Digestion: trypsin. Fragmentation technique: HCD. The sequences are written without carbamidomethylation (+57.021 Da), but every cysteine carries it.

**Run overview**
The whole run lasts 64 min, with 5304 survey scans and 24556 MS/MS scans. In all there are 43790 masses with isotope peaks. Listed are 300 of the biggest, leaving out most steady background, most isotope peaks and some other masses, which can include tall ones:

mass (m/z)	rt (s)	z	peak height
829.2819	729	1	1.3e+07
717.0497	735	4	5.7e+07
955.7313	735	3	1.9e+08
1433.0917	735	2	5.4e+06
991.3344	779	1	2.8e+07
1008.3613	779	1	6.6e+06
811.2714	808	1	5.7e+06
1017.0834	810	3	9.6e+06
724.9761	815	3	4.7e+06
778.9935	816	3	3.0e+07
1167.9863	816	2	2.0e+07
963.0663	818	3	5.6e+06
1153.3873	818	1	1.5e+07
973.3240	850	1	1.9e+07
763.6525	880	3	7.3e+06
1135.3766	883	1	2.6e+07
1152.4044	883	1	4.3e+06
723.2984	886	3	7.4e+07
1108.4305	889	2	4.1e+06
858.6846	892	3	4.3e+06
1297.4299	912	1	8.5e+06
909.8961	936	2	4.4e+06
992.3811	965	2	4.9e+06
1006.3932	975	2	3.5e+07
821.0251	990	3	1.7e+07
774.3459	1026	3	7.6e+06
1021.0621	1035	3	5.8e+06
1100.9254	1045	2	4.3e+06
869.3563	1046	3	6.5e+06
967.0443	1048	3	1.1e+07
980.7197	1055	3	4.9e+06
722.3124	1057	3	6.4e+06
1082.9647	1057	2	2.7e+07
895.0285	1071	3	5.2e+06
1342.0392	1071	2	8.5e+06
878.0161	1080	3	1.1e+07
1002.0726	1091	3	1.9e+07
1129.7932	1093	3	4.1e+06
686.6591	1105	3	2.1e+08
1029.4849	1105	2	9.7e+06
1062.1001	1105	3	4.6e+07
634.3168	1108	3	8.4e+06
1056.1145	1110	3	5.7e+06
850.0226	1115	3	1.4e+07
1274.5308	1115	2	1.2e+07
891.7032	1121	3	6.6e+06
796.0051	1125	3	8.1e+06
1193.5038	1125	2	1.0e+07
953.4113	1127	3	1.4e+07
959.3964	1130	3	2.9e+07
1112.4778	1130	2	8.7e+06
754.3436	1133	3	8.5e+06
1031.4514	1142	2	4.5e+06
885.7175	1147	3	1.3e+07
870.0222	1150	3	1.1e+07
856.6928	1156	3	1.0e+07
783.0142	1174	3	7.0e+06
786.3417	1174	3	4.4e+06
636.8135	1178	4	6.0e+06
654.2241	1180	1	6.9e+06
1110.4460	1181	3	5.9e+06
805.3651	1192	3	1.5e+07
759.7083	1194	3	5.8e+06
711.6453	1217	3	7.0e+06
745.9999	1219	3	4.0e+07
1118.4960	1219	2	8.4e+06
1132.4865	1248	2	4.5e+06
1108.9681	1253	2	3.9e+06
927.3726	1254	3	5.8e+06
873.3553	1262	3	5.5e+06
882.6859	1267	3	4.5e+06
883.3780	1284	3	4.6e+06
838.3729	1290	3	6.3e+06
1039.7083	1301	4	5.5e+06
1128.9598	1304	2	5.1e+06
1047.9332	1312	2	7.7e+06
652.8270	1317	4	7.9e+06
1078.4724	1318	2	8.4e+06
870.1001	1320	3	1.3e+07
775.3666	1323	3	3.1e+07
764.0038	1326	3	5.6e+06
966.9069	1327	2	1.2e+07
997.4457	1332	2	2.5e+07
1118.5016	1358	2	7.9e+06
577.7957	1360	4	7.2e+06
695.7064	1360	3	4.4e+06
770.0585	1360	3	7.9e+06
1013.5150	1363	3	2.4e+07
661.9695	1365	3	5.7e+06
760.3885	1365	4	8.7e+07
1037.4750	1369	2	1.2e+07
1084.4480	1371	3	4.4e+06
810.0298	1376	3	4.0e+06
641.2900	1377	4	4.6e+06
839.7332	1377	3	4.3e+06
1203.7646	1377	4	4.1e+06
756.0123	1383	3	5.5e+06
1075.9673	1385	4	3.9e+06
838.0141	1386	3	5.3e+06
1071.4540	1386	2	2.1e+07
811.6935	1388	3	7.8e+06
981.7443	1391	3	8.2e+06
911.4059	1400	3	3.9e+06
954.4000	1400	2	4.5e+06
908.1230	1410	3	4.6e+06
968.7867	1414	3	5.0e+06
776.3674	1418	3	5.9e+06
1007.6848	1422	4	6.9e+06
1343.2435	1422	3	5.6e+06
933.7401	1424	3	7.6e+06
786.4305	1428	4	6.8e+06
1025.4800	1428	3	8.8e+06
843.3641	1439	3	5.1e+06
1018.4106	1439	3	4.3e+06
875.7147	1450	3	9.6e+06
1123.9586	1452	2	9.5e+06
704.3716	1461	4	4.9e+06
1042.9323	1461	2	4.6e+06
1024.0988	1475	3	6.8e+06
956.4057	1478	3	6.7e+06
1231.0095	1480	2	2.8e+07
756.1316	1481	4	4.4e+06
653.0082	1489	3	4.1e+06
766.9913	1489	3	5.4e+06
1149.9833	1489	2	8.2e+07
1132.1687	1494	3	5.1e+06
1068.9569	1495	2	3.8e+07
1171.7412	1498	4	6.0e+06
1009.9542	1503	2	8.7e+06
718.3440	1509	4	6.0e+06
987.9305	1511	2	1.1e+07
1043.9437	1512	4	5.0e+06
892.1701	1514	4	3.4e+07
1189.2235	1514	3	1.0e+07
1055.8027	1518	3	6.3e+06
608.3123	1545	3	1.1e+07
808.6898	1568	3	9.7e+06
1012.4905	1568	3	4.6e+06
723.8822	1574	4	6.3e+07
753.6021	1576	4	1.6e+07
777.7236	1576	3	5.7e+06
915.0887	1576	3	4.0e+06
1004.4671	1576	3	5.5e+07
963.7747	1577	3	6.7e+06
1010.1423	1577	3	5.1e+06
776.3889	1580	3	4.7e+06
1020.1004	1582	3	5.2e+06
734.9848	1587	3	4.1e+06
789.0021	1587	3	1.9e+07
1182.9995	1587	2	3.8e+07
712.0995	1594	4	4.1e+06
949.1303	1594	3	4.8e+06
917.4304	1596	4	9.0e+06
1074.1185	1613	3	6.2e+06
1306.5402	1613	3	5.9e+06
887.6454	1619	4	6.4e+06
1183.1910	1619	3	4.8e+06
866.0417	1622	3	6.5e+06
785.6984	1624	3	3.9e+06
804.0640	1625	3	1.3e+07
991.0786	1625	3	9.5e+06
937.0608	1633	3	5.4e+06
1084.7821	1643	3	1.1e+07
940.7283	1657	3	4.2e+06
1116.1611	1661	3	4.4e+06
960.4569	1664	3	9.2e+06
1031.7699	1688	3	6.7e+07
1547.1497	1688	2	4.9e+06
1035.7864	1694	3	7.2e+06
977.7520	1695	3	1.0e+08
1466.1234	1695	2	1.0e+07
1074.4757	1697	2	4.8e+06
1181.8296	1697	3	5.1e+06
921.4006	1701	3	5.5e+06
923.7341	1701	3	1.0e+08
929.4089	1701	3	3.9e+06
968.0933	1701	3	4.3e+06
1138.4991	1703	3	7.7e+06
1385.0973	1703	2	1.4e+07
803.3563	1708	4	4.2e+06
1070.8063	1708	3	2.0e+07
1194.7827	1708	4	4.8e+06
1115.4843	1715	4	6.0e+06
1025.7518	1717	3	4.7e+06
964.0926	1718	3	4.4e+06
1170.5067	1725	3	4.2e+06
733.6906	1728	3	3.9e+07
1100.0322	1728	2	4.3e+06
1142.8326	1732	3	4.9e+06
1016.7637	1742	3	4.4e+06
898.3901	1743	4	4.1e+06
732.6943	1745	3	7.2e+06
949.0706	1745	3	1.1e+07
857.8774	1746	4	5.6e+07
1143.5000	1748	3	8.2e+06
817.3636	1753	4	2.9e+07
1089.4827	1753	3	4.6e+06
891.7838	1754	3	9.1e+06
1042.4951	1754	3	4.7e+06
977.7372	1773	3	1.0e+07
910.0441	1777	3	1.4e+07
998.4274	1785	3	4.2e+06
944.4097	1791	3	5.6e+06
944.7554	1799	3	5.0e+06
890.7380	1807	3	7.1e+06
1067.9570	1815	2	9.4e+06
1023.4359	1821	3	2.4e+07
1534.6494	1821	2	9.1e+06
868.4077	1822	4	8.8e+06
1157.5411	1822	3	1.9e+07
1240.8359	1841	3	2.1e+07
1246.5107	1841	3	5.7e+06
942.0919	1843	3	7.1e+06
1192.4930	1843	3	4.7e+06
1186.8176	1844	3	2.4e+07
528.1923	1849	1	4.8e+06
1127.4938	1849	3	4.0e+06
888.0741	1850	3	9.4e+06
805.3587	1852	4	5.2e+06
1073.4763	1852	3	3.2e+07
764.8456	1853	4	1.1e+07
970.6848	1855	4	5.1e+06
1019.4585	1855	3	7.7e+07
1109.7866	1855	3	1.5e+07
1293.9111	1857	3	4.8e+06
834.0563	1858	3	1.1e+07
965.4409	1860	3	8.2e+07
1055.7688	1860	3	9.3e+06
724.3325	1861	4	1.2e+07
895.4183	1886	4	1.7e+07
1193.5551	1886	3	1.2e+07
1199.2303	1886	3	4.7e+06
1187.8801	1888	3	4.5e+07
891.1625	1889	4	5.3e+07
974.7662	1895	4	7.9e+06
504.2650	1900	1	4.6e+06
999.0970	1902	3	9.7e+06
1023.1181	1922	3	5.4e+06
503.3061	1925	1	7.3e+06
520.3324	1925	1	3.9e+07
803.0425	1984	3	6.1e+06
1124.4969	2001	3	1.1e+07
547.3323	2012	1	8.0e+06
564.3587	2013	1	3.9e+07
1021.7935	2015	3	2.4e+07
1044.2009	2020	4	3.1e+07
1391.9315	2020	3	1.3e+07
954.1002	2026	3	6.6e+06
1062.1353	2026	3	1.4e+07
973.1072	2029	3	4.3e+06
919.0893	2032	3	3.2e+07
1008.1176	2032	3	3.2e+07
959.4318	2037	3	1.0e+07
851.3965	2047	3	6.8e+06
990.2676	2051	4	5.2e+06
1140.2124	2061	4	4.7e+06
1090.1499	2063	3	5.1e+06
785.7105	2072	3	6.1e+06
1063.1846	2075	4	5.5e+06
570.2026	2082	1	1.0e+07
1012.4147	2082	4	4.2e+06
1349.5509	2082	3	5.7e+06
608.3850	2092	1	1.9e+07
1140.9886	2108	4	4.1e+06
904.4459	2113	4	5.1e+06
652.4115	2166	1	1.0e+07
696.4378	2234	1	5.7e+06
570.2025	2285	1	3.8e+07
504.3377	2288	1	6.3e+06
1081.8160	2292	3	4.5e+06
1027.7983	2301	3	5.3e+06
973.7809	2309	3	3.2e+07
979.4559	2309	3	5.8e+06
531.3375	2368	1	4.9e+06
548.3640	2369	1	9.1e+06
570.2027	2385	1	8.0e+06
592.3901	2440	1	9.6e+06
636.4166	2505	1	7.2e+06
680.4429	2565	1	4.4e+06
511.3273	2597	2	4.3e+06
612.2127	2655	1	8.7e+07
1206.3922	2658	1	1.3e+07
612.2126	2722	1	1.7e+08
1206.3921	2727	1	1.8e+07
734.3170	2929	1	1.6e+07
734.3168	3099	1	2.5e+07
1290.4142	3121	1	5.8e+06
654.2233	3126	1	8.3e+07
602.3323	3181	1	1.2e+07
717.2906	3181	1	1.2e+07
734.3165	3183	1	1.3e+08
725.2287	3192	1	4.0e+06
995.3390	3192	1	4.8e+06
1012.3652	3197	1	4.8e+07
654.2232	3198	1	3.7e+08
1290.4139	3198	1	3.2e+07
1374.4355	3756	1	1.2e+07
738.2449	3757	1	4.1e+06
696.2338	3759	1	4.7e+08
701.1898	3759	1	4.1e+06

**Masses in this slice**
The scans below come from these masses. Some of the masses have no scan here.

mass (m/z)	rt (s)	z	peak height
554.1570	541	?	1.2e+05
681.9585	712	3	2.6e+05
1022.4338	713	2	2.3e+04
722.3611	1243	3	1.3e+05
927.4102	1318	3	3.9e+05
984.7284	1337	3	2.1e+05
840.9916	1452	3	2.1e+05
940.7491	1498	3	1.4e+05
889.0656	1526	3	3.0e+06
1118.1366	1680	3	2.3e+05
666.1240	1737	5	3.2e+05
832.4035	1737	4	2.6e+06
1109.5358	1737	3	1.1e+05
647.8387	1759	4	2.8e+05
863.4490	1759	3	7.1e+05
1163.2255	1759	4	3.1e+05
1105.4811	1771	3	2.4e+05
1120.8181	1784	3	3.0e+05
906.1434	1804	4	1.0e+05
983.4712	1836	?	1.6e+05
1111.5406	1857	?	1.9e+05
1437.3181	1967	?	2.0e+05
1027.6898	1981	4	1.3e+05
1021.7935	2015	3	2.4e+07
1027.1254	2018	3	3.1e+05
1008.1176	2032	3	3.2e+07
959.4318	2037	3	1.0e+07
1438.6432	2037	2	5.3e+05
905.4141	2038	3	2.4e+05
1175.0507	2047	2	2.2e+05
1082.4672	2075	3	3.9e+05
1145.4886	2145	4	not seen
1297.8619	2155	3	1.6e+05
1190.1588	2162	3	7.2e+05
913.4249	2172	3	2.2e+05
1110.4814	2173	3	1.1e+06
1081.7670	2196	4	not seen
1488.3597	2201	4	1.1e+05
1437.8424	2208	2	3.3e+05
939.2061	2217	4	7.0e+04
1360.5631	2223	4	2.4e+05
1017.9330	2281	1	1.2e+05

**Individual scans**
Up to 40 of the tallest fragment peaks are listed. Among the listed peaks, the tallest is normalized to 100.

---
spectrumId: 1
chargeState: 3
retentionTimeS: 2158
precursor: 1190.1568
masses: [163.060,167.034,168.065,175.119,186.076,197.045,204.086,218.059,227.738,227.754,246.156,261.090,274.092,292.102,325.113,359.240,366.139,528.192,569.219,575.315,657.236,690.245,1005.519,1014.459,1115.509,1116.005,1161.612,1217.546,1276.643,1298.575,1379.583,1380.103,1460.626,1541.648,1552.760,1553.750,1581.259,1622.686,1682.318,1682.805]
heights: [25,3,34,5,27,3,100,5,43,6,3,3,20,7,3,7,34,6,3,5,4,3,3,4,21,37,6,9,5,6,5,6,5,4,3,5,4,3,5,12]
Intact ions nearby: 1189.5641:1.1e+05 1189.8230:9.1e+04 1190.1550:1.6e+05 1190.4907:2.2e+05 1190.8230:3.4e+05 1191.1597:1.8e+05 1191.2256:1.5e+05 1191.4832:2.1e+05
Interpreted peaks: -
Top hit: unidentified

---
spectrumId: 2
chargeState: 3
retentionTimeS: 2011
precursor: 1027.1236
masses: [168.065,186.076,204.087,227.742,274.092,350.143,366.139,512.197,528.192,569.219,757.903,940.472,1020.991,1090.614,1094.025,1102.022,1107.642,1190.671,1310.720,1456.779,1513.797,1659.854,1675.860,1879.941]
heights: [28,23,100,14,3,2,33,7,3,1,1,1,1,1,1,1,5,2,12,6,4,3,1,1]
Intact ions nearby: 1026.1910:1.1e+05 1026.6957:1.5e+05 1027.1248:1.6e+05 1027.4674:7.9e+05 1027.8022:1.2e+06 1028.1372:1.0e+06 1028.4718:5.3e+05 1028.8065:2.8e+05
Interpreted peaks: -
Top hit: no confident match

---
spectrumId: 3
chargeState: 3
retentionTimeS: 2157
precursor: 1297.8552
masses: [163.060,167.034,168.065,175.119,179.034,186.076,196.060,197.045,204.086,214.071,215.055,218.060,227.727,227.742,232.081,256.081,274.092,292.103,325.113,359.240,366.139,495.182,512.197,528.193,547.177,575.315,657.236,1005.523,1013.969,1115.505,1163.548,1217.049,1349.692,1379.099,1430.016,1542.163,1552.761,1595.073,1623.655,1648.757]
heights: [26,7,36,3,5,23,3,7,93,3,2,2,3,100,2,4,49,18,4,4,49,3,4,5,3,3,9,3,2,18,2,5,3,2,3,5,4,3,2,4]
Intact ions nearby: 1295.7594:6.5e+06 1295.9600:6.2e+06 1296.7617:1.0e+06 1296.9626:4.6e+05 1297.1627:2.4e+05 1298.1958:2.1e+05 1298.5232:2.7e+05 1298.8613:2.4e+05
Interpreted peaks: 175.119 -> y1 +R, 359.240 -> y3 +LA, 575.315 -> y5 +TD, 1349.692 -> y12, 218.060 -> b2 +GC, 168.065 -> HexNAc-2H2O, 186.076 -> HexNAc-H2O, 204.086 -> HexNAc, 366.139 -> HexHexNAc, 528.193 -> Hex2HexNAc, 1013.969 -> Y0++, 1115.505 -> Y1++, 1217.049 -> Y2++, 1379.099 -> Y4++
Top hit: GCMESINYNGVNITDLAR with an N-glycan of about 1865 Da, composition not settled
Match probability: 90%
Could also be: n/a

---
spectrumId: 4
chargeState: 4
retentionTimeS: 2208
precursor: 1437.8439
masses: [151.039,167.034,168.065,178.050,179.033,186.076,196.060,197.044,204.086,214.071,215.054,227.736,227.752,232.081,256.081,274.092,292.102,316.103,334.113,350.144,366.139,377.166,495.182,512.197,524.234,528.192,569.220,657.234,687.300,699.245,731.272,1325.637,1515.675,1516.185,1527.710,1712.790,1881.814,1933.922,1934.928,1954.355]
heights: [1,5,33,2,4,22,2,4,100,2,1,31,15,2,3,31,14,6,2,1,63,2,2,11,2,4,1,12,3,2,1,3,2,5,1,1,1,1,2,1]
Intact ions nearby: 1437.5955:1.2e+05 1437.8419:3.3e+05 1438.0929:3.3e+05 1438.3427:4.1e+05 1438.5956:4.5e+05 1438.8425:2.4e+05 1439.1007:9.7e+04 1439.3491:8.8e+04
Interpreted peaks: -
Top hit: none found

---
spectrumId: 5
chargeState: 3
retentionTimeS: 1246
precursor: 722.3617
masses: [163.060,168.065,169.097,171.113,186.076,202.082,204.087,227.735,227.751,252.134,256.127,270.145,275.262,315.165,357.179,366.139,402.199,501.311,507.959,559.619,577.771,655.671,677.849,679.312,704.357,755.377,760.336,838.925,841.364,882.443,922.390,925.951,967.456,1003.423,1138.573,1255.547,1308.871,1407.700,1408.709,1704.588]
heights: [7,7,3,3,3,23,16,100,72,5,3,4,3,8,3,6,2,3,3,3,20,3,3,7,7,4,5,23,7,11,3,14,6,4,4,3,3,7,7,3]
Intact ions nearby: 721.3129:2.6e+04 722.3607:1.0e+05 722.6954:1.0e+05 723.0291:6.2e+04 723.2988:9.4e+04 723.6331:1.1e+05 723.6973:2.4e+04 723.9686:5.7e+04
Interpreted peaks: 501.311 -> y4, 1138.573 -> y11, 1407.700 -> y14 +PTA, 704.357 -> y14++, 838.925 -> y17++ +PAT, 882.443 -> y18++ +S, 925.951 -> y19++ +S, 202.082 -> b2 +SN, 315.165 -> b3 +I, 402.199 -> b4 +S, 252.134 -> internal PAT-H2O, 256.127 -> internal SPA, 270.145 -> internal PAT, 357.179 -> internal SPAT, 1408.709 -> y14 isotope
Top hit: SNISSPATPTASSSSSTTPTRK
Match probability: 90%
Could also be: n/a

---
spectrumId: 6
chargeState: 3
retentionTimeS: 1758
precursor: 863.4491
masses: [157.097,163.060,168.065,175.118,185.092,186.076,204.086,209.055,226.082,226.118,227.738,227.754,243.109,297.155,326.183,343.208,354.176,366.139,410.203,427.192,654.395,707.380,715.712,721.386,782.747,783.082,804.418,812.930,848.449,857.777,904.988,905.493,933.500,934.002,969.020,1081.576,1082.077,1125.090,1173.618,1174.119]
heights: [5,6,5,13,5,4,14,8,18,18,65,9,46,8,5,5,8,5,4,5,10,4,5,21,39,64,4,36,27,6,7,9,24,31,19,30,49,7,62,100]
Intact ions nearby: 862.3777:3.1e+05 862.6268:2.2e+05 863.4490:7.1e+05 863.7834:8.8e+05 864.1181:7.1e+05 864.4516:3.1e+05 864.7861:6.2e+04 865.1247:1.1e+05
Interpreted peaks: 175.118 -> y1 +R, 343.208 -> y3 +PA, 654.395 -> y6 +PTI, 707.380 -> y14++, 812.930 -> y17++ +GPG, 848.449 -> y18++ +A, 904.988 -> y19++ +L, 933.500 -> y20++ +G, 969.020 -> y21++ +A, 1081.576 -> y23++ +PQ, 1125.090 -> y24++ +S, 1173.618 -> y25++ +P, 782.747 -> y25+++, 243.109 -> b2 +NQ, 427.192 -> b4 +PS, 326.183 -> y3-NH3, 804.418 -> y17-NH3++, 226.082 -> b2-NH3, 857.777 -> parent-NH3+++, 157.097 -> internal PS-CO, 185.092 -> internal PS, 226.118 -> internal QP, 297.155 -> internal PQA, 354.176 -> internal PQAG, 410.203 -> internal QPSP, 783.082 -> y25+++ isotope, 905.493 -> y19++ isotope, 934.002 -> y20++ isotope, 1082.077 -> y23++ isotope, 1174.119 -> y25++ isotope
Top hit: NQPSPQAGLAGPGPSGYGAARPTIPAR
Match probability: 90%
Could also be: n/a

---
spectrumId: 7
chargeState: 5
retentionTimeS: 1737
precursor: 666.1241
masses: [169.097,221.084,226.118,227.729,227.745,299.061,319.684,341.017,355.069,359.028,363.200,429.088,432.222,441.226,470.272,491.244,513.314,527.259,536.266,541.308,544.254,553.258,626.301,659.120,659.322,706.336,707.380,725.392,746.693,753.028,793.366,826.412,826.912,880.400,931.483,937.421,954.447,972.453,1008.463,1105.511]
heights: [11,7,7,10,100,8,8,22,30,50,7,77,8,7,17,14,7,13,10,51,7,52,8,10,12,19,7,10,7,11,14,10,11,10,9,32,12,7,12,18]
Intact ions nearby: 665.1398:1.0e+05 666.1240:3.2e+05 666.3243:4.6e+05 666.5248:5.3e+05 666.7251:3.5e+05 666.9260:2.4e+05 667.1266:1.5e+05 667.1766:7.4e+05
Interpreted peaks: 491.244 -> y4, 706.336 -> y6 +SQ, 793.366 -> y7 +S, 880.400 -> y8 +S, 937.421 -> y9 +G, 1008.463 -> y10 +A, 1105.511 -> y11 +P, 553.258 -> y11++, 470.272 -> b4, 541.308 -> b5 +A, 319.684 -> b6++ +P, 725.392 -> b7 +S, 363.200 -> b7++, 972.453 -> b9 +CS, 536.266 -> b10++ +V, 826.412 -> b16++, 931.483 -> b18++ +PI, 544.254 -> y11-H2O++, 707.380 -> b7-H2O, 954.447 -> b9-H2O, 527.259 -> b10-H2O++, 513.314 -> a5, 169.097 -> internal AP, 226.118 -> internal PAG, 826.912 -> b16++ isotope
Top hit: RLAEAPSCSVSISHVGPIADSSPAGSSSQSQEK
Match probability: 90%
Could also be: n/a

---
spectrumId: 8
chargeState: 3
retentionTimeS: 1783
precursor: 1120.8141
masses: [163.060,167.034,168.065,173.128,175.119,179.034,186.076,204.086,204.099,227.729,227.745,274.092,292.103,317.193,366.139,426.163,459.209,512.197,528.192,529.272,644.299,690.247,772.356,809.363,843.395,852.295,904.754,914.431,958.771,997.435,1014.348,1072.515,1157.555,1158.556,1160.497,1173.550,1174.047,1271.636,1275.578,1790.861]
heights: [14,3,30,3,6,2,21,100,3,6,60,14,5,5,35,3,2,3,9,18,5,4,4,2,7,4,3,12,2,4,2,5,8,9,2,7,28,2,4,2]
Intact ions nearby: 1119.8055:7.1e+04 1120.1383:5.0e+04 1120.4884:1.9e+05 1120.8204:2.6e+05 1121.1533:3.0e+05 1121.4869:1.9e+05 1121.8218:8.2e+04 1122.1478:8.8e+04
Interpreted peaks: 175.119 -> y1 +R, 809.363 -> y7, 997.435 -> y9 +ST, 1160.497 -> y10 +Y, 843.395 -> y15++, 459.209 -> b4, 173.128 -> a2, 168.065 -> HexNAc-2H2O, 186.076 -> HexNAc-H2O, 204.086 -> HexNAc, 366.139 -> HexHexNAc, 528.192 -> Hex2HexNAc, 1174.047 -> Y1++, 1275.578 -> Y2++
Top hit: SLEEIGIQNYSTTSSCQAR plus an N-glycan near 1216 Da; its composition is open
Match probability: 90%
Could also be: n/a

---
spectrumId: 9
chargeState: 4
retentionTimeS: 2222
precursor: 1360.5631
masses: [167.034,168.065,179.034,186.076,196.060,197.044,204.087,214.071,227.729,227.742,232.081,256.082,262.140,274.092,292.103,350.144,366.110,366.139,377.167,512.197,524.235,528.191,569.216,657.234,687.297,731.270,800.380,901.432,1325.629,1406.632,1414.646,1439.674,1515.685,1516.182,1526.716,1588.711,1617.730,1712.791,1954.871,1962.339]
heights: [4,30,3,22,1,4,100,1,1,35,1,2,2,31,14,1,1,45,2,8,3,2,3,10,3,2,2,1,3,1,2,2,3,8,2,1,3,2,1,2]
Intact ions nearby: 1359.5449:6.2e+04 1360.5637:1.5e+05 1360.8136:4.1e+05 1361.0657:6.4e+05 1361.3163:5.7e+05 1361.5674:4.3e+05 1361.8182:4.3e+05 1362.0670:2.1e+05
Interpreted peaks: 262.140 -> y2 +DK, 377.167 -> y3 +D, 524.235 -> y4 +F, 687.297 -> y5 +Y, 800.380 -> y6 +L, 901.432 -> y7 +T, 1325.629 -> y11, 1439.674 -> y12 +N, 1526.716 -> y13 +S, 1712.791 -> y14 +W, 168.065 -> HexNAc-2H2O, 186.076 -> HexNAc-H2O, 204.087 -> HexNAc, 274.092 -> NeuAc-H2O, 292.103 -> NeuAc, 366.139 -> HexHexNAc, 512.197 -> HexHexNAcFuc, 528.191 -> Hex2HexNAc, 657.234 -> HexHexNAcNeuAc, 1515.685 -> Y1++, 1588.711 -> Y1+Fuc++, 1516.182 -> Y1++ isotope
Top hit: VDQNDNTSLQWSNPAQQTLYFDDK with an N-glycan of about 2612 Da, composition not settled
Match probability: 90%
Could also be: n/a

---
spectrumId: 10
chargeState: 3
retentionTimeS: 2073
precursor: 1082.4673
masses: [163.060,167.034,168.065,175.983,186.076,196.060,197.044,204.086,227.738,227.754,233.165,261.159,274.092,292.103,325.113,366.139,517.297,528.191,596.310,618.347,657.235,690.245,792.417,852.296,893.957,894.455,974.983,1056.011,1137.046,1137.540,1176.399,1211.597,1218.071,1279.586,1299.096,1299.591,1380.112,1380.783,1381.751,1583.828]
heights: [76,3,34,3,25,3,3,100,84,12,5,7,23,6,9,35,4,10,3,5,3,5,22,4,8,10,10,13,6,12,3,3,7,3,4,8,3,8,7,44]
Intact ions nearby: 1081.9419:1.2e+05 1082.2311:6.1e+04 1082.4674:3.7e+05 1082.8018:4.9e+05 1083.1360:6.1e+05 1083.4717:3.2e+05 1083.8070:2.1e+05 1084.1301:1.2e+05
Interpreted peaks: 517.297 -> y5, 618.347 -> y6 +T, 261.159 -> b2 +IF, 233.165 -> a2, 168.065 -> HexNAc-2H2O, 186.076 -> HexNAc-H2O, 204.086 -> HexNAc, 366.139 -> HexHexNAc, 528.191 -> Hex2HexNAc, 596.310 -> Y2+++, 792.417 -> Y1++, 893.957 -> Y2++, 974.983 -> Y3++, 1056.011 -> Y4++, 1137.046 -> Y5++, 1583.828 -> Y1, 894.455 -> Y2++ isotope, 1137.540 -> Y5++ isotope
Top hit: IFIFNQTGIEAK plus an N-glycan near 1865 Da; its composition is open
Match probability: 90%
Could also be: n/a

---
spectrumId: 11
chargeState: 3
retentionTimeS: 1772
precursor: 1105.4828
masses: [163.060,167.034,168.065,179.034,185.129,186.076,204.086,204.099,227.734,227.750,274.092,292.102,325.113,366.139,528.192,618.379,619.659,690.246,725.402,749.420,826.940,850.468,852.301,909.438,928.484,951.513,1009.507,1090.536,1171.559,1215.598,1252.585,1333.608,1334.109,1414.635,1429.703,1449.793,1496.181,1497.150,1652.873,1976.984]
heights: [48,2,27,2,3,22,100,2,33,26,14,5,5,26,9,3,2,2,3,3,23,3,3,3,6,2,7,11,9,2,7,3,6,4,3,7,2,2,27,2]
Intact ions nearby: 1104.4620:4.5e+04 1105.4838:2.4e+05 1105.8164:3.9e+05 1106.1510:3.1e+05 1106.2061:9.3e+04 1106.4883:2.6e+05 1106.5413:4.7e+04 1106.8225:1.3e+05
Interpreted peaks: 618.379 -> y6, 749.420 -> y7 +M, 850.468 -> y8 +T, 951.513 -> y9 +T, 185.129 -> b2 +LA, 168.065 -> HexNAc-2H2O, 186.076 -> HexNAc-H2O, 204.086 -> HexNAc, 366.139 -> HexHexNAc, 528.192 -> Hex2HexNAc, 725.402 -> Y0++, 826.940 -> Y1++, 928.484 -> Y2++, 1009.507 -> Y3++, 1090.536 -> Y4++, 1171.559 -> Y5++, 1449.793 -> Y0, 1652.873 -> Y1
Top hit: LAVTNTTMTGTVLK carrying about 1865 Da of N-glycan of unsettled composition
Match probability: 90%
Could also be: n/a

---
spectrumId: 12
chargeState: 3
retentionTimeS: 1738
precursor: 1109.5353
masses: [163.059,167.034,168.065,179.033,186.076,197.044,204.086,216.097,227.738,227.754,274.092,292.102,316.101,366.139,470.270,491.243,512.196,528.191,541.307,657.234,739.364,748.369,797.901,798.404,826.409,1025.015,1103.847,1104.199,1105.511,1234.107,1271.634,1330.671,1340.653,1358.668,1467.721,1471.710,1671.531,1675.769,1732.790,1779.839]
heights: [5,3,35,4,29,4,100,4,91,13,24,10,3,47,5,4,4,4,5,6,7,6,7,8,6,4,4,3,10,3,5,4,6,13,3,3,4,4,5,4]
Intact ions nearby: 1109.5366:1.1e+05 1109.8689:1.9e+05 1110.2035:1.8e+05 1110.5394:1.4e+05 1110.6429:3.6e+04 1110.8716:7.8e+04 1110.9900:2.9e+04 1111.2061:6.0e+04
Same neutral mass as scan 7, at another charge and at about the same time. Shared peaks include that scan's b4, b5, b16++, y4 and y11.
Interpreted peaks: 491.243 -> y4, 1105.511 -> y11, 1675.769 -> y17, 1732.790 -> y18 +G, 470.270 -> b4, 541.307 -> b5 +A, 1271.634 -> b12, 1358.668 -> b13 +S, 748.369 -> b14++ +H, 797.901 -> b15++ +V, 826.409 -> b16++ +G, 1340.653 -> b13-H2O, 739.364 -> b14-H2O++, 1330.671 -> a13, 1103.847 -> parent-NH3+++, 798.404 -> b15++ isotope
Top hit: RLAEAPSCSVSISHVGPIADSSPAGSSSQSQEK
Match probability: 90%
Could also be: n/a

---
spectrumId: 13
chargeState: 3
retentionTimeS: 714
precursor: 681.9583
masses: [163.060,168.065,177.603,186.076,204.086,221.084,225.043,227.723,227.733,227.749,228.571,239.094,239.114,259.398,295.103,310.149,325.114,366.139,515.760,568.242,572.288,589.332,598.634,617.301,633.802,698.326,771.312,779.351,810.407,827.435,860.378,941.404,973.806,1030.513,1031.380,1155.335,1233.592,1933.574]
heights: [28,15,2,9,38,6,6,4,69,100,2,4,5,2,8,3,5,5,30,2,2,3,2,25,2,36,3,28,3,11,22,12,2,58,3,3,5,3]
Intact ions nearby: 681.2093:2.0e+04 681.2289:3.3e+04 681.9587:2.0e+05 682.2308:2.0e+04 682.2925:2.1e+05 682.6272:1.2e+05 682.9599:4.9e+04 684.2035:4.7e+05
Interpreted peaks: 589.332 -> y6, 239.114 -> b2 +TH, 310.149 -> b3 +A, 568.242 -> b6 +NGS, 168.065 -> HexNAc-2H2O, 186.076 -> HexNAc-H2O, 204.086 -> HexNAc, 366.139 -> HexHexNAc, 515.760 -> Y1++, 617.301 -> Y2++, 698.326 -> Y3++, 779.351 -> Y4++, 827.435 -> Y0, 860.378 -> Y5++, 1030.513 -> Y1, 1233.592 -> Y2
Top hit: THAN(HexNAc2Hex5)GSIK
Match probability: 90%
Could also be: n/a

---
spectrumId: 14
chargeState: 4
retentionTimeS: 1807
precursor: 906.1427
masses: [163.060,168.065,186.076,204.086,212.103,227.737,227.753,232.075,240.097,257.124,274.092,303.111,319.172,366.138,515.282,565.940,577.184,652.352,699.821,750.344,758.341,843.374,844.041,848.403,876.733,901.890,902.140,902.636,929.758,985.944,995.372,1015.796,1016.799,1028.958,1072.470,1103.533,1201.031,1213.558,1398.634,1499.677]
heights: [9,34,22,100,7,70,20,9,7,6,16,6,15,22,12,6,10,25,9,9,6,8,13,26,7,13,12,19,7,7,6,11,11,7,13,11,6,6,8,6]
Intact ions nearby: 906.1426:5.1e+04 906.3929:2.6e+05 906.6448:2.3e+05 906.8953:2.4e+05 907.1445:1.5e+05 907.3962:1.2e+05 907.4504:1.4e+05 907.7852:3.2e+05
Interpreted peaks: 319.172 -> y3 +SGR, 652.352 -> y6 +PHV, 1213.558 -> y10, 1398.634 -> y12 +GQ, 699.821 -> y12++, 1499.677 -> y13 +T, 750.344 -> y13++, 848.403 -> y15++ +PV, 565.940 -> y15+++, 1028.958 -> y18++ +SCN, 1072.470 -> y19++ +S, 843.374 -> y22+++ +QQQ, 1015.796 -> y27+++, 232.075 -> b2 +AC, 303.111 -> b3 +A, 577.184 -> b5 +CN, 995.372 -> b9, 901.890 -> parent-NH3++++, 902.140 -> parent-NH3++++ isotope
Top hit: ACACNPYGTVQQQSSCNPVTGQCQCLPHVSGR
Match probability: 90%
Could also be: n/a

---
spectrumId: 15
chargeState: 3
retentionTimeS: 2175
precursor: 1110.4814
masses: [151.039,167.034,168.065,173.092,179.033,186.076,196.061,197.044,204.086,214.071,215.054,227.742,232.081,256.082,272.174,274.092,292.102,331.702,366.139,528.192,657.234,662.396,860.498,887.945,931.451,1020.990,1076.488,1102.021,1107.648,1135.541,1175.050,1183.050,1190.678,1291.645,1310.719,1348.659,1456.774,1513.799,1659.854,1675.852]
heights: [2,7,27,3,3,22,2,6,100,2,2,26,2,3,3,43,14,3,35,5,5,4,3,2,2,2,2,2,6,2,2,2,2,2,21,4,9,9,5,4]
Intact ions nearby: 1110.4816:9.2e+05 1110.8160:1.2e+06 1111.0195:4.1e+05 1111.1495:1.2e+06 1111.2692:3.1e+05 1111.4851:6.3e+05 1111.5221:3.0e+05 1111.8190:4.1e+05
Interpreted peaks: -
Top hit: no confident match

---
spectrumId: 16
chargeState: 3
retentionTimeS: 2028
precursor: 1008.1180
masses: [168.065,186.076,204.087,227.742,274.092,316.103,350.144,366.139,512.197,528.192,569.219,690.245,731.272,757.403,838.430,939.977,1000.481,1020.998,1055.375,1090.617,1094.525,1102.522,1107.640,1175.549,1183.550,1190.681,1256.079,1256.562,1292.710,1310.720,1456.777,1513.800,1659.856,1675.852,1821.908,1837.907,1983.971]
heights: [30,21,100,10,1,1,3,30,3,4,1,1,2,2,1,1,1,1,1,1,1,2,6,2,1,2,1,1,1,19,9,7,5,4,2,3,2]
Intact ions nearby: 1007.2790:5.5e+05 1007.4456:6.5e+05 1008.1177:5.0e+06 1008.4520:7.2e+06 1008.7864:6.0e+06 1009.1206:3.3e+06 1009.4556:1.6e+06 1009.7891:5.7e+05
Interpreted peaks: -
Top hit: none found

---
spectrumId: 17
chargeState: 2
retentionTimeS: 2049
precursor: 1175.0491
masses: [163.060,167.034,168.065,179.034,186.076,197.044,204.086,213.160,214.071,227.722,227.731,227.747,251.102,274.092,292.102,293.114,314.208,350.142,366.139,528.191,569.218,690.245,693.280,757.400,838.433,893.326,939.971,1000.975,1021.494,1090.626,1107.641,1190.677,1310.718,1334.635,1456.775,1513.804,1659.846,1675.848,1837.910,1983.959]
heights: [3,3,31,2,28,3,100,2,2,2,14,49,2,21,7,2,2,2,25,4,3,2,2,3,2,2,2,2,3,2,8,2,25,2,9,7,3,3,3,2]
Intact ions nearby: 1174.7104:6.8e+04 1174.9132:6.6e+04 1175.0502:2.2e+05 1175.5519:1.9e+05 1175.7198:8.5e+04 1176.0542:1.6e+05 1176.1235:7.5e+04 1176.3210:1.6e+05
Interpreted peaks: 213.160 -> b2 +VL, 314.208 -> b3 +T, 168.065 -> HexNAc-2H2O, 186.076 -> HexNAc-H2O, 204.086 -> HexNAc, 366.139 -> HexHexNAc, 528.191 -> Hex2HexNAc, 757.400 -> Y2++, 838.433 -> Y3++, 1107.641 -> Y0, 1310.718 -> Y1, 1456.775 -> Y1+Fuc, 1513.804 -> Y2, 1659.846 -> Y2+Fuc, 1675.848 -> Y3, 1837.910 -> Y4
Top hit: VLTLANFTTK with an N-glycan of about 1241 Da, composition not settled
Match probability: 90%
Could also be: n/a

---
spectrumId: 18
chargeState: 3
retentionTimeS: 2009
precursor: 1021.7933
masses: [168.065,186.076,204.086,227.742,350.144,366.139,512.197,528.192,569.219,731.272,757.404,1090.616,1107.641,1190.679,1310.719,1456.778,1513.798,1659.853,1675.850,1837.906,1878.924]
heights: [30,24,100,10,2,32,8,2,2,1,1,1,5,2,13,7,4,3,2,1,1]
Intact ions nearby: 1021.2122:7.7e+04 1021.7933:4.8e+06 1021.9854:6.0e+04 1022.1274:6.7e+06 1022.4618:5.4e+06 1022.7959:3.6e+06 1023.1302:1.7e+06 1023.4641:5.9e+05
Interpreted peaks: -
Top hit: no reliable match

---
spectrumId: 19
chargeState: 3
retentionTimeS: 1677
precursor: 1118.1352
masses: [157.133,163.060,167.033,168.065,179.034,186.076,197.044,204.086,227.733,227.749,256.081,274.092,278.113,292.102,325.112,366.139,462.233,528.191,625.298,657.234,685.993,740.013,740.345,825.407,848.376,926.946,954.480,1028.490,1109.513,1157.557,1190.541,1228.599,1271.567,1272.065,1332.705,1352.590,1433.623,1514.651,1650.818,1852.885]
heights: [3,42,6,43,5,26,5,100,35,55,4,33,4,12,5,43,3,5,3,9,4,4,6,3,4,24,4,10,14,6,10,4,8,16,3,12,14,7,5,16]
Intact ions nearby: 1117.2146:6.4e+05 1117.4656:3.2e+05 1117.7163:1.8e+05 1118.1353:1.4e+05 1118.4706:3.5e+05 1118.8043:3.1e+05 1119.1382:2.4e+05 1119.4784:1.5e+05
Interpreted peaks: 954.480 -> y8, 462.233 -> b4, 625.298 -> b5 +Y, 157.133 -> a2, 168.065 -> HexNAc-2H2O, 186.076 -> HexNAc-H2O, 204.086 -> HexNAc, 366.139 -> HexHexNAc, 528.191 -> Hex2HexNAc, 685.993 -> Y2+++, 740.013 -> Y3+++, 825.407 -> Y0++, 926.946 -> Y1++, 1028.490 -> Y2++, 1109.513 -> Y3++, 1190.541 -> Y4++, 1271.567 -> Y5++, 1852.885 -> Y1, 278.113 -> internal YN, 740.345 -> Y3+++ isotope, 1272.065 -> Y5++ isotope
Top hit: ALYNYAPISVHCNK with an N-glycan of about 1703 Da, composition not settled
Match probability: 90%
Could also be: n/a

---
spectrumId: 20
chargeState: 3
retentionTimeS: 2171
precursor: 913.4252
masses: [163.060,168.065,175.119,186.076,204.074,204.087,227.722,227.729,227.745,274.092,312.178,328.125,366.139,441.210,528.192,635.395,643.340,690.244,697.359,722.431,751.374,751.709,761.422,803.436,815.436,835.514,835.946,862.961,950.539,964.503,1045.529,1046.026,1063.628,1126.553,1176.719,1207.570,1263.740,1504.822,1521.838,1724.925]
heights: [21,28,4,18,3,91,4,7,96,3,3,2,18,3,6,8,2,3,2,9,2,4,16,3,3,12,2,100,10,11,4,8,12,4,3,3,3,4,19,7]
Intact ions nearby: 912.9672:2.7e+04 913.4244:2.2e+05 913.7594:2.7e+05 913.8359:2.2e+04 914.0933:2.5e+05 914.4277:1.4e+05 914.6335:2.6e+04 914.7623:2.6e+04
Interpreted peaks: 175.119 -> y1 +R, 312.178 -> y2 +H, 635.395 -> y5 +PLI, 722.431 -> y6 +S, 835.514 -> y7 +L, 950.539 -> y8 +D, 1063.628 -> y9 +I, 1176.719 -> y10 +I, 1263.740 -> y11 +S, 328.125 -> b4-H2O, 441.210 -> b5-H2O, 168.065 -> HexNAc-2H2O, 186.076 -> HexNAc-H2O, 204.087 -> HexNAc, 366.139 -> HexHexNAc, 528.192 -> Hex2HexNAc, 643.340 -> Y2+++, 697.359 -> Y3+++, 751.374 -> Y4+++, 761.422 -> Y0++, 862.961 -> Y1++, 964.503 -> Y2++, 1045.529 -> Y3++, 1126.553 -> Y4++, 1207.570 -> Y5++, 1521.838 -> Y0, 1724.925 -> Y1, 751.709 -> Y4+++ isotope, 1046.026 -> Y3++ isotope
Top hit: N(HexNAc2Hex5)GSSIIDLSPLIHR
Match probability: 90%
Could also be: n/a

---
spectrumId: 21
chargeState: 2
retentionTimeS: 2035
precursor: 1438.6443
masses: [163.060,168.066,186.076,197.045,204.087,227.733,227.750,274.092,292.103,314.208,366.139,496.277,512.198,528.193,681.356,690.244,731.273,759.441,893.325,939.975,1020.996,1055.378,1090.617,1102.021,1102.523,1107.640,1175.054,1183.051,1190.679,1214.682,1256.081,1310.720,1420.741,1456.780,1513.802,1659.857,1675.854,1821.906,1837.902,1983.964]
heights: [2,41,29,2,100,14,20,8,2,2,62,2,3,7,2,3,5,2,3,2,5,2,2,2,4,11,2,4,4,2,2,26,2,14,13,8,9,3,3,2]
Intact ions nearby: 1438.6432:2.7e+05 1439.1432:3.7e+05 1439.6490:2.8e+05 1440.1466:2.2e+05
Interpreted peaks: 496.277 -> y4, 681.356 -> y6 +AN, 314.208 -> b3 +VLT, 759.441 -> b7, 168.066 -> HexNAc-2H2O, 186.076 -> HexNAc-H2O, 204.087 -> HexNAc, 366.139 -> HexHexNAc, 512.198 -> HexHexNAcFuc, 528.193 -> Hex2HexNAc, 1107.640 -> Y0, 1310.720 -> Y1, 1456.780 -> Y1+Fuc, 1513.802 -> Y2, 1659.857 -> Y2+Fuc, 1675.854 -> Y3, 1837.902 -> Y4
Top hit: VLTLANFTTK plus an N-glycan near 1769 Da; its composition is open
Match probability: 90%
Could also be: n/a

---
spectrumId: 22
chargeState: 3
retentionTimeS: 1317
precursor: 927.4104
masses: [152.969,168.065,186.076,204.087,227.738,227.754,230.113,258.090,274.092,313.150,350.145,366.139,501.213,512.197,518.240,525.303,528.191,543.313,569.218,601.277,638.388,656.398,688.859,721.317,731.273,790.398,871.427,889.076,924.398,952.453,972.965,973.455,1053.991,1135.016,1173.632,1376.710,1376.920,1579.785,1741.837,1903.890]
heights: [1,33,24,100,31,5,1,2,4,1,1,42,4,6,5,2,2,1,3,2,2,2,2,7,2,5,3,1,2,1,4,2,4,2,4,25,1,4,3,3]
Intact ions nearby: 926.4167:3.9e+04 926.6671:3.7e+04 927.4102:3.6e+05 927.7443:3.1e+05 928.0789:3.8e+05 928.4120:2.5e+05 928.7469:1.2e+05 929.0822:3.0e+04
Interpreted peaks: 518.240 -> y4, 543.313 -> b5, 656.398 -> b6 +I, 501.213 -> y4-NH3, 525.303 -> b5-H2O, 638.388 -> b6-H2O, 168.065 -> HexNAc-2H2O, 186.076 -> HexNAc-H2O, 204.087 -> HexNAc, 366.139 -> HexHexNAc, 512.197 -> HexHexNAcFuc, 528.191 -> Hex2HexNAc, 688.859 -> Y1++, 790.398 -> Y2++, 871.427 -> Y3++, 952.453 -> Y4++, 1173.632 -> Y0, 1376.710 -> Y1, 1579.785 -> Y2, 1741.837 -> Y3, 1903.890 -> Y4, 230.113 -> internal TQ, 258.090 -> internal PC
Top hit: LVTQTIPCN(HexNAc4Hex4Fuc1)K
Match probability: 90%
Could also be: n/a

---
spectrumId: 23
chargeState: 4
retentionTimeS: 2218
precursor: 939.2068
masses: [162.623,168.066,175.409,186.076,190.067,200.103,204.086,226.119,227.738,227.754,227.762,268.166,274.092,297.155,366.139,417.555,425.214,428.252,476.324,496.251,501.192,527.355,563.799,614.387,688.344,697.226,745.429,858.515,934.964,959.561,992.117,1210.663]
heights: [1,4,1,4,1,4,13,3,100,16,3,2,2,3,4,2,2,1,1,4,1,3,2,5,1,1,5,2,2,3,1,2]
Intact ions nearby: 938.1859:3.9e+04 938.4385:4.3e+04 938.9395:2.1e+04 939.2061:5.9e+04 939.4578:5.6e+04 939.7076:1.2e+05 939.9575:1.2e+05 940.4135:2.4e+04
Interpreted peaks: 527.355 -> y5, 614.387 -> y6 +S, 745.429 -> y7 +M, 858.515 -> y8 +I, 959.561 -> y9 +T, 934.964 -> y18++, 200.103 -> b2 +AQ, 297.155 -> b3 +P, 425.214 -> b5 +GA, 496.251 -> b6 +A
Top hit: AQPGAAPGLYQQSAEGSSGQGTATNSQSYTIMSPAVLK
Match probability: 90%
Could also be: n/a

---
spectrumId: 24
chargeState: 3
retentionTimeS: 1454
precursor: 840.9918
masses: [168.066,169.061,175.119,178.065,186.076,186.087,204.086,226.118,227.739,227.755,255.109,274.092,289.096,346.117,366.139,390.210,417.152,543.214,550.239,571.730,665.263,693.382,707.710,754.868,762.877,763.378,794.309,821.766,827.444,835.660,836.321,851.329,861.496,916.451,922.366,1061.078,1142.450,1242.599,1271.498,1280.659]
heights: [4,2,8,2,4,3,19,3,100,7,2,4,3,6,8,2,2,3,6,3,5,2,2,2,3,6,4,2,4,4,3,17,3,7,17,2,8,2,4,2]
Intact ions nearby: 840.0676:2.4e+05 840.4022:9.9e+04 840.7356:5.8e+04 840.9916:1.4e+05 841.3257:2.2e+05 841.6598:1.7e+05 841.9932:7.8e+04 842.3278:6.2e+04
Interpreted peaks: 175.119 -> y1 +R, 390.210 -> y3 +SQ, 550.239 -> y4 +C, 665.263 -> y5 +D, 794.309 -> y6 +E, 851.329 -> y7 +G, 922.366 -> y8 +A, 543.214 -> y9++ +Y, 1142.450 -> y10 +G, 571.730 -> y10++, 1271.498 -> y11 +E, 186.087 -> b2 +GQ, 346.117 -> b3 +C, 417.152 -> b4 +A, 169.061 -> b2-NH3
Top hit: GQCANGTCLCQEGYAGEDCSQR
Match probability: 99%
Could also be: n/a

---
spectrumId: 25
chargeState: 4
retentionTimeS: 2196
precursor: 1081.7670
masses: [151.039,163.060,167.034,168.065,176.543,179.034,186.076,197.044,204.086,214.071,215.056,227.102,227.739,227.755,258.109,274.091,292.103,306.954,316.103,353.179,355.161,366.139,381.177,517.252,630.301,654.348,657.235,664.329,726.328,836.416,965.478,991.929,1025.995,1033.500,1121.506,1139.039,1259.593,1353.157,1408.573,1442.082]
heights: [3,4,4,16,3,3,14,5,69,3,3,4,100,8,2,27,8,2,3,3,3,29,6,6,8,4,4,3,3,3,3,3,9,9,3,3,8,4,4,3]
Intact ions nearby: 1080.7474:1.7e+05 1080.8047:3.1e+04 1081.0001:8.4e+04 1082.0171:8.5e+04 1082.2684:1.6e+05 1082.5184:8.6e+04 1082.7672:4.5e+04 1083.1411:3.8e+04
Interpreted peaks: 1033.500 -> y9, 517.252 -> y9++, 1259.593 -> y11 +PE, 630.301 -> y11++, 1025.995 -> y19++, 726.328 -> b6, 381.177 -> y6-NH3++, 353.179 -> b3-H2O
Top hit: EIQEPEPQEPDSQLPLVSQEPGPEPVSQPEPGTQETLCK
Match probability: 60%
Could also be: n/a

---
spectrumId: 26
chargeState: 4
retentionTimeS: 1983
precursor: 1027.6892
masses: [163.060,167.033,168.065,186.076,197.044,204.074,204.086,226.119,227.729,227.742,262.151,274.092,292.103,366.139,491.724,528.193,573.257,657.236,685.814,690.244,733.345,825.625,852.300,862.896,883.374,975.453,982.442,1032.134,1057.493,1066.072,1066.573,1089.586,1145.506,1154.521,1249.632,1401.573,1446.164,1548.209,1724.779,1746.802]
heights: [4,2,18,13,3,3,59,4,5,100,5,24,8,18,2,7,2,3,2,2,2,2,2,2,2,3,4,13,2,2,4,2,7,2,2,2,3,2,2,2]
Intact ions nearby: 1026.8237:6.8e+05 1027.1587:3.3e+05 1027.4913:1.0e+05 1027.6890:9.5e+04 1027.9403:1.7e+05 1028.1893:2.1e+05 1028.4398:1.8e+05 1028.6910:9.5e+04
Interpreted peaks: 262.151 -> y2 +SR, 1746.802 -> y15, 883.374 -> b9, 982.442 -> b10 +V, 491.724 -> b10++, 1145.506 -> b11 +Y, 573.257 -> b11++, 685.814 -> b13++ +PQ, 168.065 -> HexNAc-2H2O, 186.076 -> HexNAc-H2O, 204.086 -> HexNAc, 366.139 -> HexHexNAc, 528.193 -> Hex2HexNAc, 1032.134 -> Y1+++, 1446.164 -> Y0++, 226.119 -> internal PQ
Top hit: MPSHASTGNVYPQPLLNSSMCLEDSR, glycosylated (about 1216 Da of glycan, composition uncertain)
Match probability: 90%
Could also be: n/a

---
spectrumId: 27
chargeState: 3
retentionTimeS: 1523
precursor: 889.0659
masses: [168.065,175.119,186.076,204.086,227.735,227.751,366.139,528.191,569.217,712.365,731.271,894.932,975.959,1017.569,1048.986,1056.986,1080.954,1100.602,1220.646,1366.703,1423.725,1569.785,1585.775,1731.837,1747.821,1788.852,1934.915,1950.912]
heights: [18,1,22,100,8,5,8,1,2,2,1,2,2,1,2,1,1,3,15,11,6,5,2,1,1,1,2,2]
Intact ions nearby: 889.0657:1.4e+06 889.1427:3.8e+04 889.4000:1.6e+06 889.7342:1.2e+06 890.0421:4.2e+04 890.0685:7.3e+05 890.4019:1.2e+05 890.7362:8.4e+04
Interpreted peaks: -
Top hit: no peptide assigned

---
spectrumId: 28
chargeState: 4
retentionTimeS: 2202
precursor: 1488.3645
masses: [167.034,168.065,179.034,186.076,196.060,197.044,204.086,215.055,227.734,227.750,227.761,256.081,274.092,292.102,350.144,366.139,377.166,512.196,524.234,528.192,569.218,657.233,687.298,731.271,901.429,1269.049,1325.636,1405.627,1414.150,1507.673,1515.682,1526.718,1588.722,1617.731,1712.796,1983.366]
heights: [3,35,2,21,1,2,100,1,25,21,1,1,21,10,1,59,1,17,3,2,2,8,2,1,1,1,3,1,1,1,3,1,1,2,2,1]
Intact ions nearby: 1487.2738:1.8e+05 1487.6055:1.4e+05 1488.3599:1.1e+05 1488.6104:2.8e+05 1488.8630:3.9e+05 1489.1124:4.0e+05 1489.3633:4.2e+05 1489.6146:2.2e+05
Interpreted peaks: 377.166 -> y3 +DDK, 524.234 -> y4 +F, 687.298 -> y5 +Y, 901.429 -> y7 +TL, 1325.636 -> y11, 1526.718 -> y13 +SN, 1712.796 -> y14 +W, 168.065 -> HexNAc-2H2O, 186.076 -> HexNAc-H2O, 204.086 -> HexNAc, 274.092 -> NeuAc-H2O, 292.102 -> NeuAc, 366.139 -> HexHexNAc, 512.196 -> HexHexNAcFuc, 528.192 -> Hex2HexNAc, 657.233 -> HexHexNAcNeuAc, 1414.150 -> Y0++, 1515.682 -> Y1++, 1588.722 -> Y1+Fuc++
Top hit: VDQNDN(HexNAc7Hex6Fuc1NeuAc2)TSLQWSNPAQQTLYFDDK at M+1
Match probability: 90%
Could also be: n/a

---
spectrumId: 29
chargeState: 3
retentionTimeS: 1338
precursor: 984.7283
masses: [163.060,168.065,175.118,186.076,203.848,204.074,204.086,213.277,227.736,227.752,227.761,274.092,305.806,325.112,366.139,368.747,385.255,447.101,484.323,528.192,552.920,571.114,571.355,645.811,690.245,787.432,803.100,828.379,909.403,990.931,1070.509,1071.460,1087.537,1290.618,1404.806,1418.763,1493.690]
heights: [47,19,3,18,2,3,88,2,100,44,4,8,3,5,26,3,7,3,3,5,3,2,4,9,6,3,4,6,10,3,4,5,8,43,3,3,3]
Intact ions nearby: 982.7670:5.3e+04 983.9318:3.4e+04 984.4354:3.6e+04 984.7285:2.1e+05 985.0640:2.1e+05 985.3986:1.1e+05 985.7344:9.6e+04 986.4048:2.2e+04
Interpreted peaks: 175.118 -> y1 +R, 385.255 -> y3 +PL, 484.323 -> y4 +V, 571.355 -> y5 +S, 787.432 -> y7 +TD, 168.065 -> HexNAc-2H2O, 186.076 -> HexNAc-H2O, 204.086 -> HexNAc, 366.139 -> HexHexNAc, 528.192 -> Hex2HexNAc, 645.811 -> Y1++, 828.379 -> Y3++, 909.403 -> Y4++, 1087.537 -> Y0, 1290.618 -> Y1, 1493.690 -> Y2
Top hit: DN(HexNAc2Hex9)ATDSVPLR
Match probability: 90%
Could also be: n/a

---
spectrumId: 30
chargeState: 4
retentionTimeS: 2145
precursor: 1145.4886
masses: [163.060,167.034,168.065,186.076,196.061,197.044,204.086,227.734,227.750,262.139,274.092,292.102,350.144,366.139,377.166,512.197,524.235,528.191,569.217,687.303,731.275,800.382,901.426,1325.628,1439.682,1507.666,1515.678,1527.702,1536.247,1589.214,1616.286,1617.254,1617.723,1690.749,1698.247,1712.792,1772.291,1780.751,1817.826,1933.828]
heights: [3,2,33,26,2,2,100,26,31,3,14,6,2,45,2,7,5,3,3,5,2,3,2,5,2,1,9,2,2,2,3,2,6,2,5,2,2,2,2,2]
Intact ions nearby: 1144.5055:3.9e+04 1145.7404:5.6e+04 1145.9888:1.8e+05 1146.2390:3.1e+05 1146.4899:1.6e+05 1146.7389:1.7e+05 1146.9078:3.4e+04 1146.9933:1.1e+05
Interpreted peaks: 262.139 -> y2 +DK, 377.166 -> y3 +D, 524.235 -> y4 +F, 687.303 -> y5 +Y, 800.382 -> y6 +L, 901.426 -> y7 +T, 1325.628 -> y11, 1439.682 -> y12 +N, 1712.792 -> y14 +WS, 168.065 -> HexNAc-2H2O, 186.076 -> HexNAc-H2O, 204.086 -> HexNAc, 274.092 -> NeuAc-H2O, 292.102 -> NeuAc, 366.139 -> HexHexNAc, 528.191 -> Hex2HexNAc, 1515.678 -> Y1++, 1698.247 -> Y3++
Top hit: VDQNDNTSLQWSNPAQQTLYFDDK, glycosylated (about 1752 Da of glycan, composition uncertain)
Match probability: 90%
Could also be: n/a

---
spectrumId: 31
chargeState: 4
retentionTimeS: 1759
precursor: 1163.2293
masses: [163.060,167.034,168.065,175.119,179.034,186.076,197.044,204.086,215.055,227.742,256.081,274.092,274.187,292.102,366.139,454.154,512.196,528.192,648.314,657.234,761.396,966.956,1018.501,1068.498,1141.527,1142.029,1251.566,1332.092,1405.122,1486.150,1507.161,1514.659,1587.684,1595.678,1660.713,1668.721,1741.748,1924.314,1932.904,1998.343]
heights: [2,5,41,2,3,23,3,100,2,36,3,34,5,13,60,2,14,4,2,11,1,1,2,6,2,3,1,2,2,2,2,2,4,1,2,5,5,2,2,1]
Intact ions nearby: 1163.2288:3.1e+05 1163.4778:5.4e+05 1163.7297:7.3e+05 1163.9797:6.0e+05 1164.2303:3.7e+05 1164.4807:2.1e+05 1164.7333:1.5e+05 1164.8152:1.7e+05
Interpreted peaks: 175.119 -> y1 +R, 274.187 -> y2 +V, 648.314 -> y5 +CVD, 761.396 -> y6 +I, 1018.501 -> y8 +EQ, 168.065 -> HexNAc-2H2O, 186.076 -> HexNAc-H2O, 204.086 -> HexNAc, 274.092 -> NeuAc-H2O, 292.102 -> NeuAc, 366.139 -> HexHexNAc, 512.196 -> HexHexNAcFuc, 528.192 -> Hex2HexNAc, 657.234 -> HexHexNAcNeuAc, 966.956 -> Y0++, 1068.498 -> Y1++, 1141.527 -> Y1+Fuc++, 1332.092 -> Y4++, 1932.904 -> Y0, 1142.029 -> Y1+Fuc++ isotope
Top hit: SPQSN(HexNAc5Hex6Fuc1NeuAc2)GTSGVEQICVDVR at M+1
Match probability: 90%
Could also be: n/a

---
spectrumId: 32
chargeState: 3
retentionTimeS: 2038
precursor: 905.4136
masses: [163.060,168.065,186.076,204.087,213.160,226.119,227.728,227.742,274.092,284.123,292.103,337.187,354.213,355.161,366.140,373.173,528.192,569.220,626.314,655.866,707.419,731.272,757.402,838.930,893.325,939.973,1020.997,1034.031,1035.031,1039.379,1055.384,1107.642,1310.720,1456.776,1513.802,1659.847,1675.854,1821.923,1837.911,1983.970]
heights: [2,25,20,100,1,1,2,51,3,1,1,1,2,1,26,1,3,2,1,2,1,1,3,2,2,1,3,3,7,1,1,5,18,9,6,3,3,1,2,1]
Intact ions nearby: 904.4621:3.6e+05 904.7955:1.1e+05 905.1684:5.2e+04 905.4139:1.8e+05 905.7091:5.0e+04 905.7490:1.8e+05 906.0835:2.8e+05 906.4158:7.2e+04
Interpreted peaks: -
Top hit: no peptide assigned

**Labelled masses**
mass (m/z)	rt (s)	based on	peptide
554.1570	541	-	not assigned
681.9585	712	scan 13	THAN(HexNAc2Hex5)GSIK
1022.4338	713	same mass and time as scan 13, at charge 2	THAN(HexNAc2Hex5)GSIK
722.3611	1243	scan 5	SNISSPATPTASSSSSTTPTRK
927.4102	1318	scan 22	LVTQTIPCN(HexNAc4Hex4Fuc1)K
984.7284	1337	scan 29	DN(HexNAc2Hex9)ATDSVPLR
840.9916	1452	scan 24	GQCANGTCLCQEGYAGEDCSQR
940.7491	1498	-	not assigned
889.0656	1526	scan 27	not assigned
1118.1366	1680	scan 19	ALYNYAPISVHCNK, glycosylated (about 1703 Da of glycan, composition uncertain)
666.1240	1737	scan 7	RLAEAPSCSVSISHVGPIADSSPAGSSSQSQEK
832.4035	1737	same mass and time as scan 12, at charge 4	RLAEAPSCSVSISHVGPIADSSPAGSSSQSQEK
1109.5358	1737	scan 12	RLAEAPSCSVSISHVGPIADSSPAGSSSQSQEK
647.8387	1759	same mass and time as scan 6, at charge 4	NQPSPQAGLAGPGPSGYGAARPTIPAR
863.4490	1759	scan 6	NQPSPQAGLAGPGPSGYGAARPTIPAR
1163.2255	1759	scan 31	SPQSN(HexNAc5Hex6Fuc1NeuAc2)GTSGVEQICVDVR at M+1
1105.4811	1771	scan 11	LAVTNTTMTGTVLK, glycosylated (about 1865 Da of glycan, composition uncertain)
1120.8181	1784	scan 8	SLEEIGIQNYSTTSSCQAR carrying about 1216 Da of N-glycan of unsettled composition
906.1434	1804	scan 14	ACACNPYGTVQQQSSCNPVTGQCQCLPHVSGR
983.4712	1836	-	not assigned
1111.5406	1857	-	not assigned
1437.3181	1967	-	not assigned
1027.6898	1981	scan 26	MPSHASTGNVYPQPLLNSSMCLEDSR carrying about 1216 Da of N-glycan of unsettled composition
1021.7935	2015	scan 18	not assigned
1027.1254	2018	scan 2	not assigned
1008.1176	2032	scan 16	not assigned
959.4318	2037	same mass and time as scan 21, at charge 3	VLTLANFTTK, glycosylated (about 1769 Da of glycan, composition uncertain)
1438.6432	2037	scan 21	VLTLANFTTK carrying about 1769 Da of N-glycan of unsettled composition
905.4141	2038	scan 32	not assigned
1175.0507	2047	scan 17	VLTLANFTTK plus an N-glycan near 1241 Da; its composition is open
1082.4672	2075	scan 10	IFIFNQTGIEAK carrying about 1865 Da of N-glycan of unsettled composition
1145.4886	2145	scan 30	VDQNDNTSLQWSNPAQQTLYFDDK carrying about 1752 Da of N-glycan of unsettled composition
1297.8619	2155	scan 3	GCMESINYNGVNITDLAR with an N-glycan of about 1865 Da, composition not settled
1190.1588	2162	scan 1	not assigned
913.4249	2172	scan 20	N(HexNAc2Hex5)GSSIIDLSPLIHR
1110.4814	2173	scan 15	not assigned
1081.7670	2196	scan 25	EIQEPEPQEPDSQLPLVSQEPGPEPVSQPEPGTQETLCK (uncertain)
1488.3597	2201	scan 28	VDQNDN(HexNAc7Hex6Fuc1NeuAc2)TSLQWSNPAQQTLYFDDK at M+1
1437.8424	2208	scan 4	not assigned
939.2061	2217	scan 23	AQPGAAPGLYQQSAEGSSGQGTATNSQSYTIMSPAVLK
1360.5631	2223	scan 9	VDQNDNTSLQWSNPAQQTLYFDDK carrying about 2612 Da of N-glycan of unsettled composition
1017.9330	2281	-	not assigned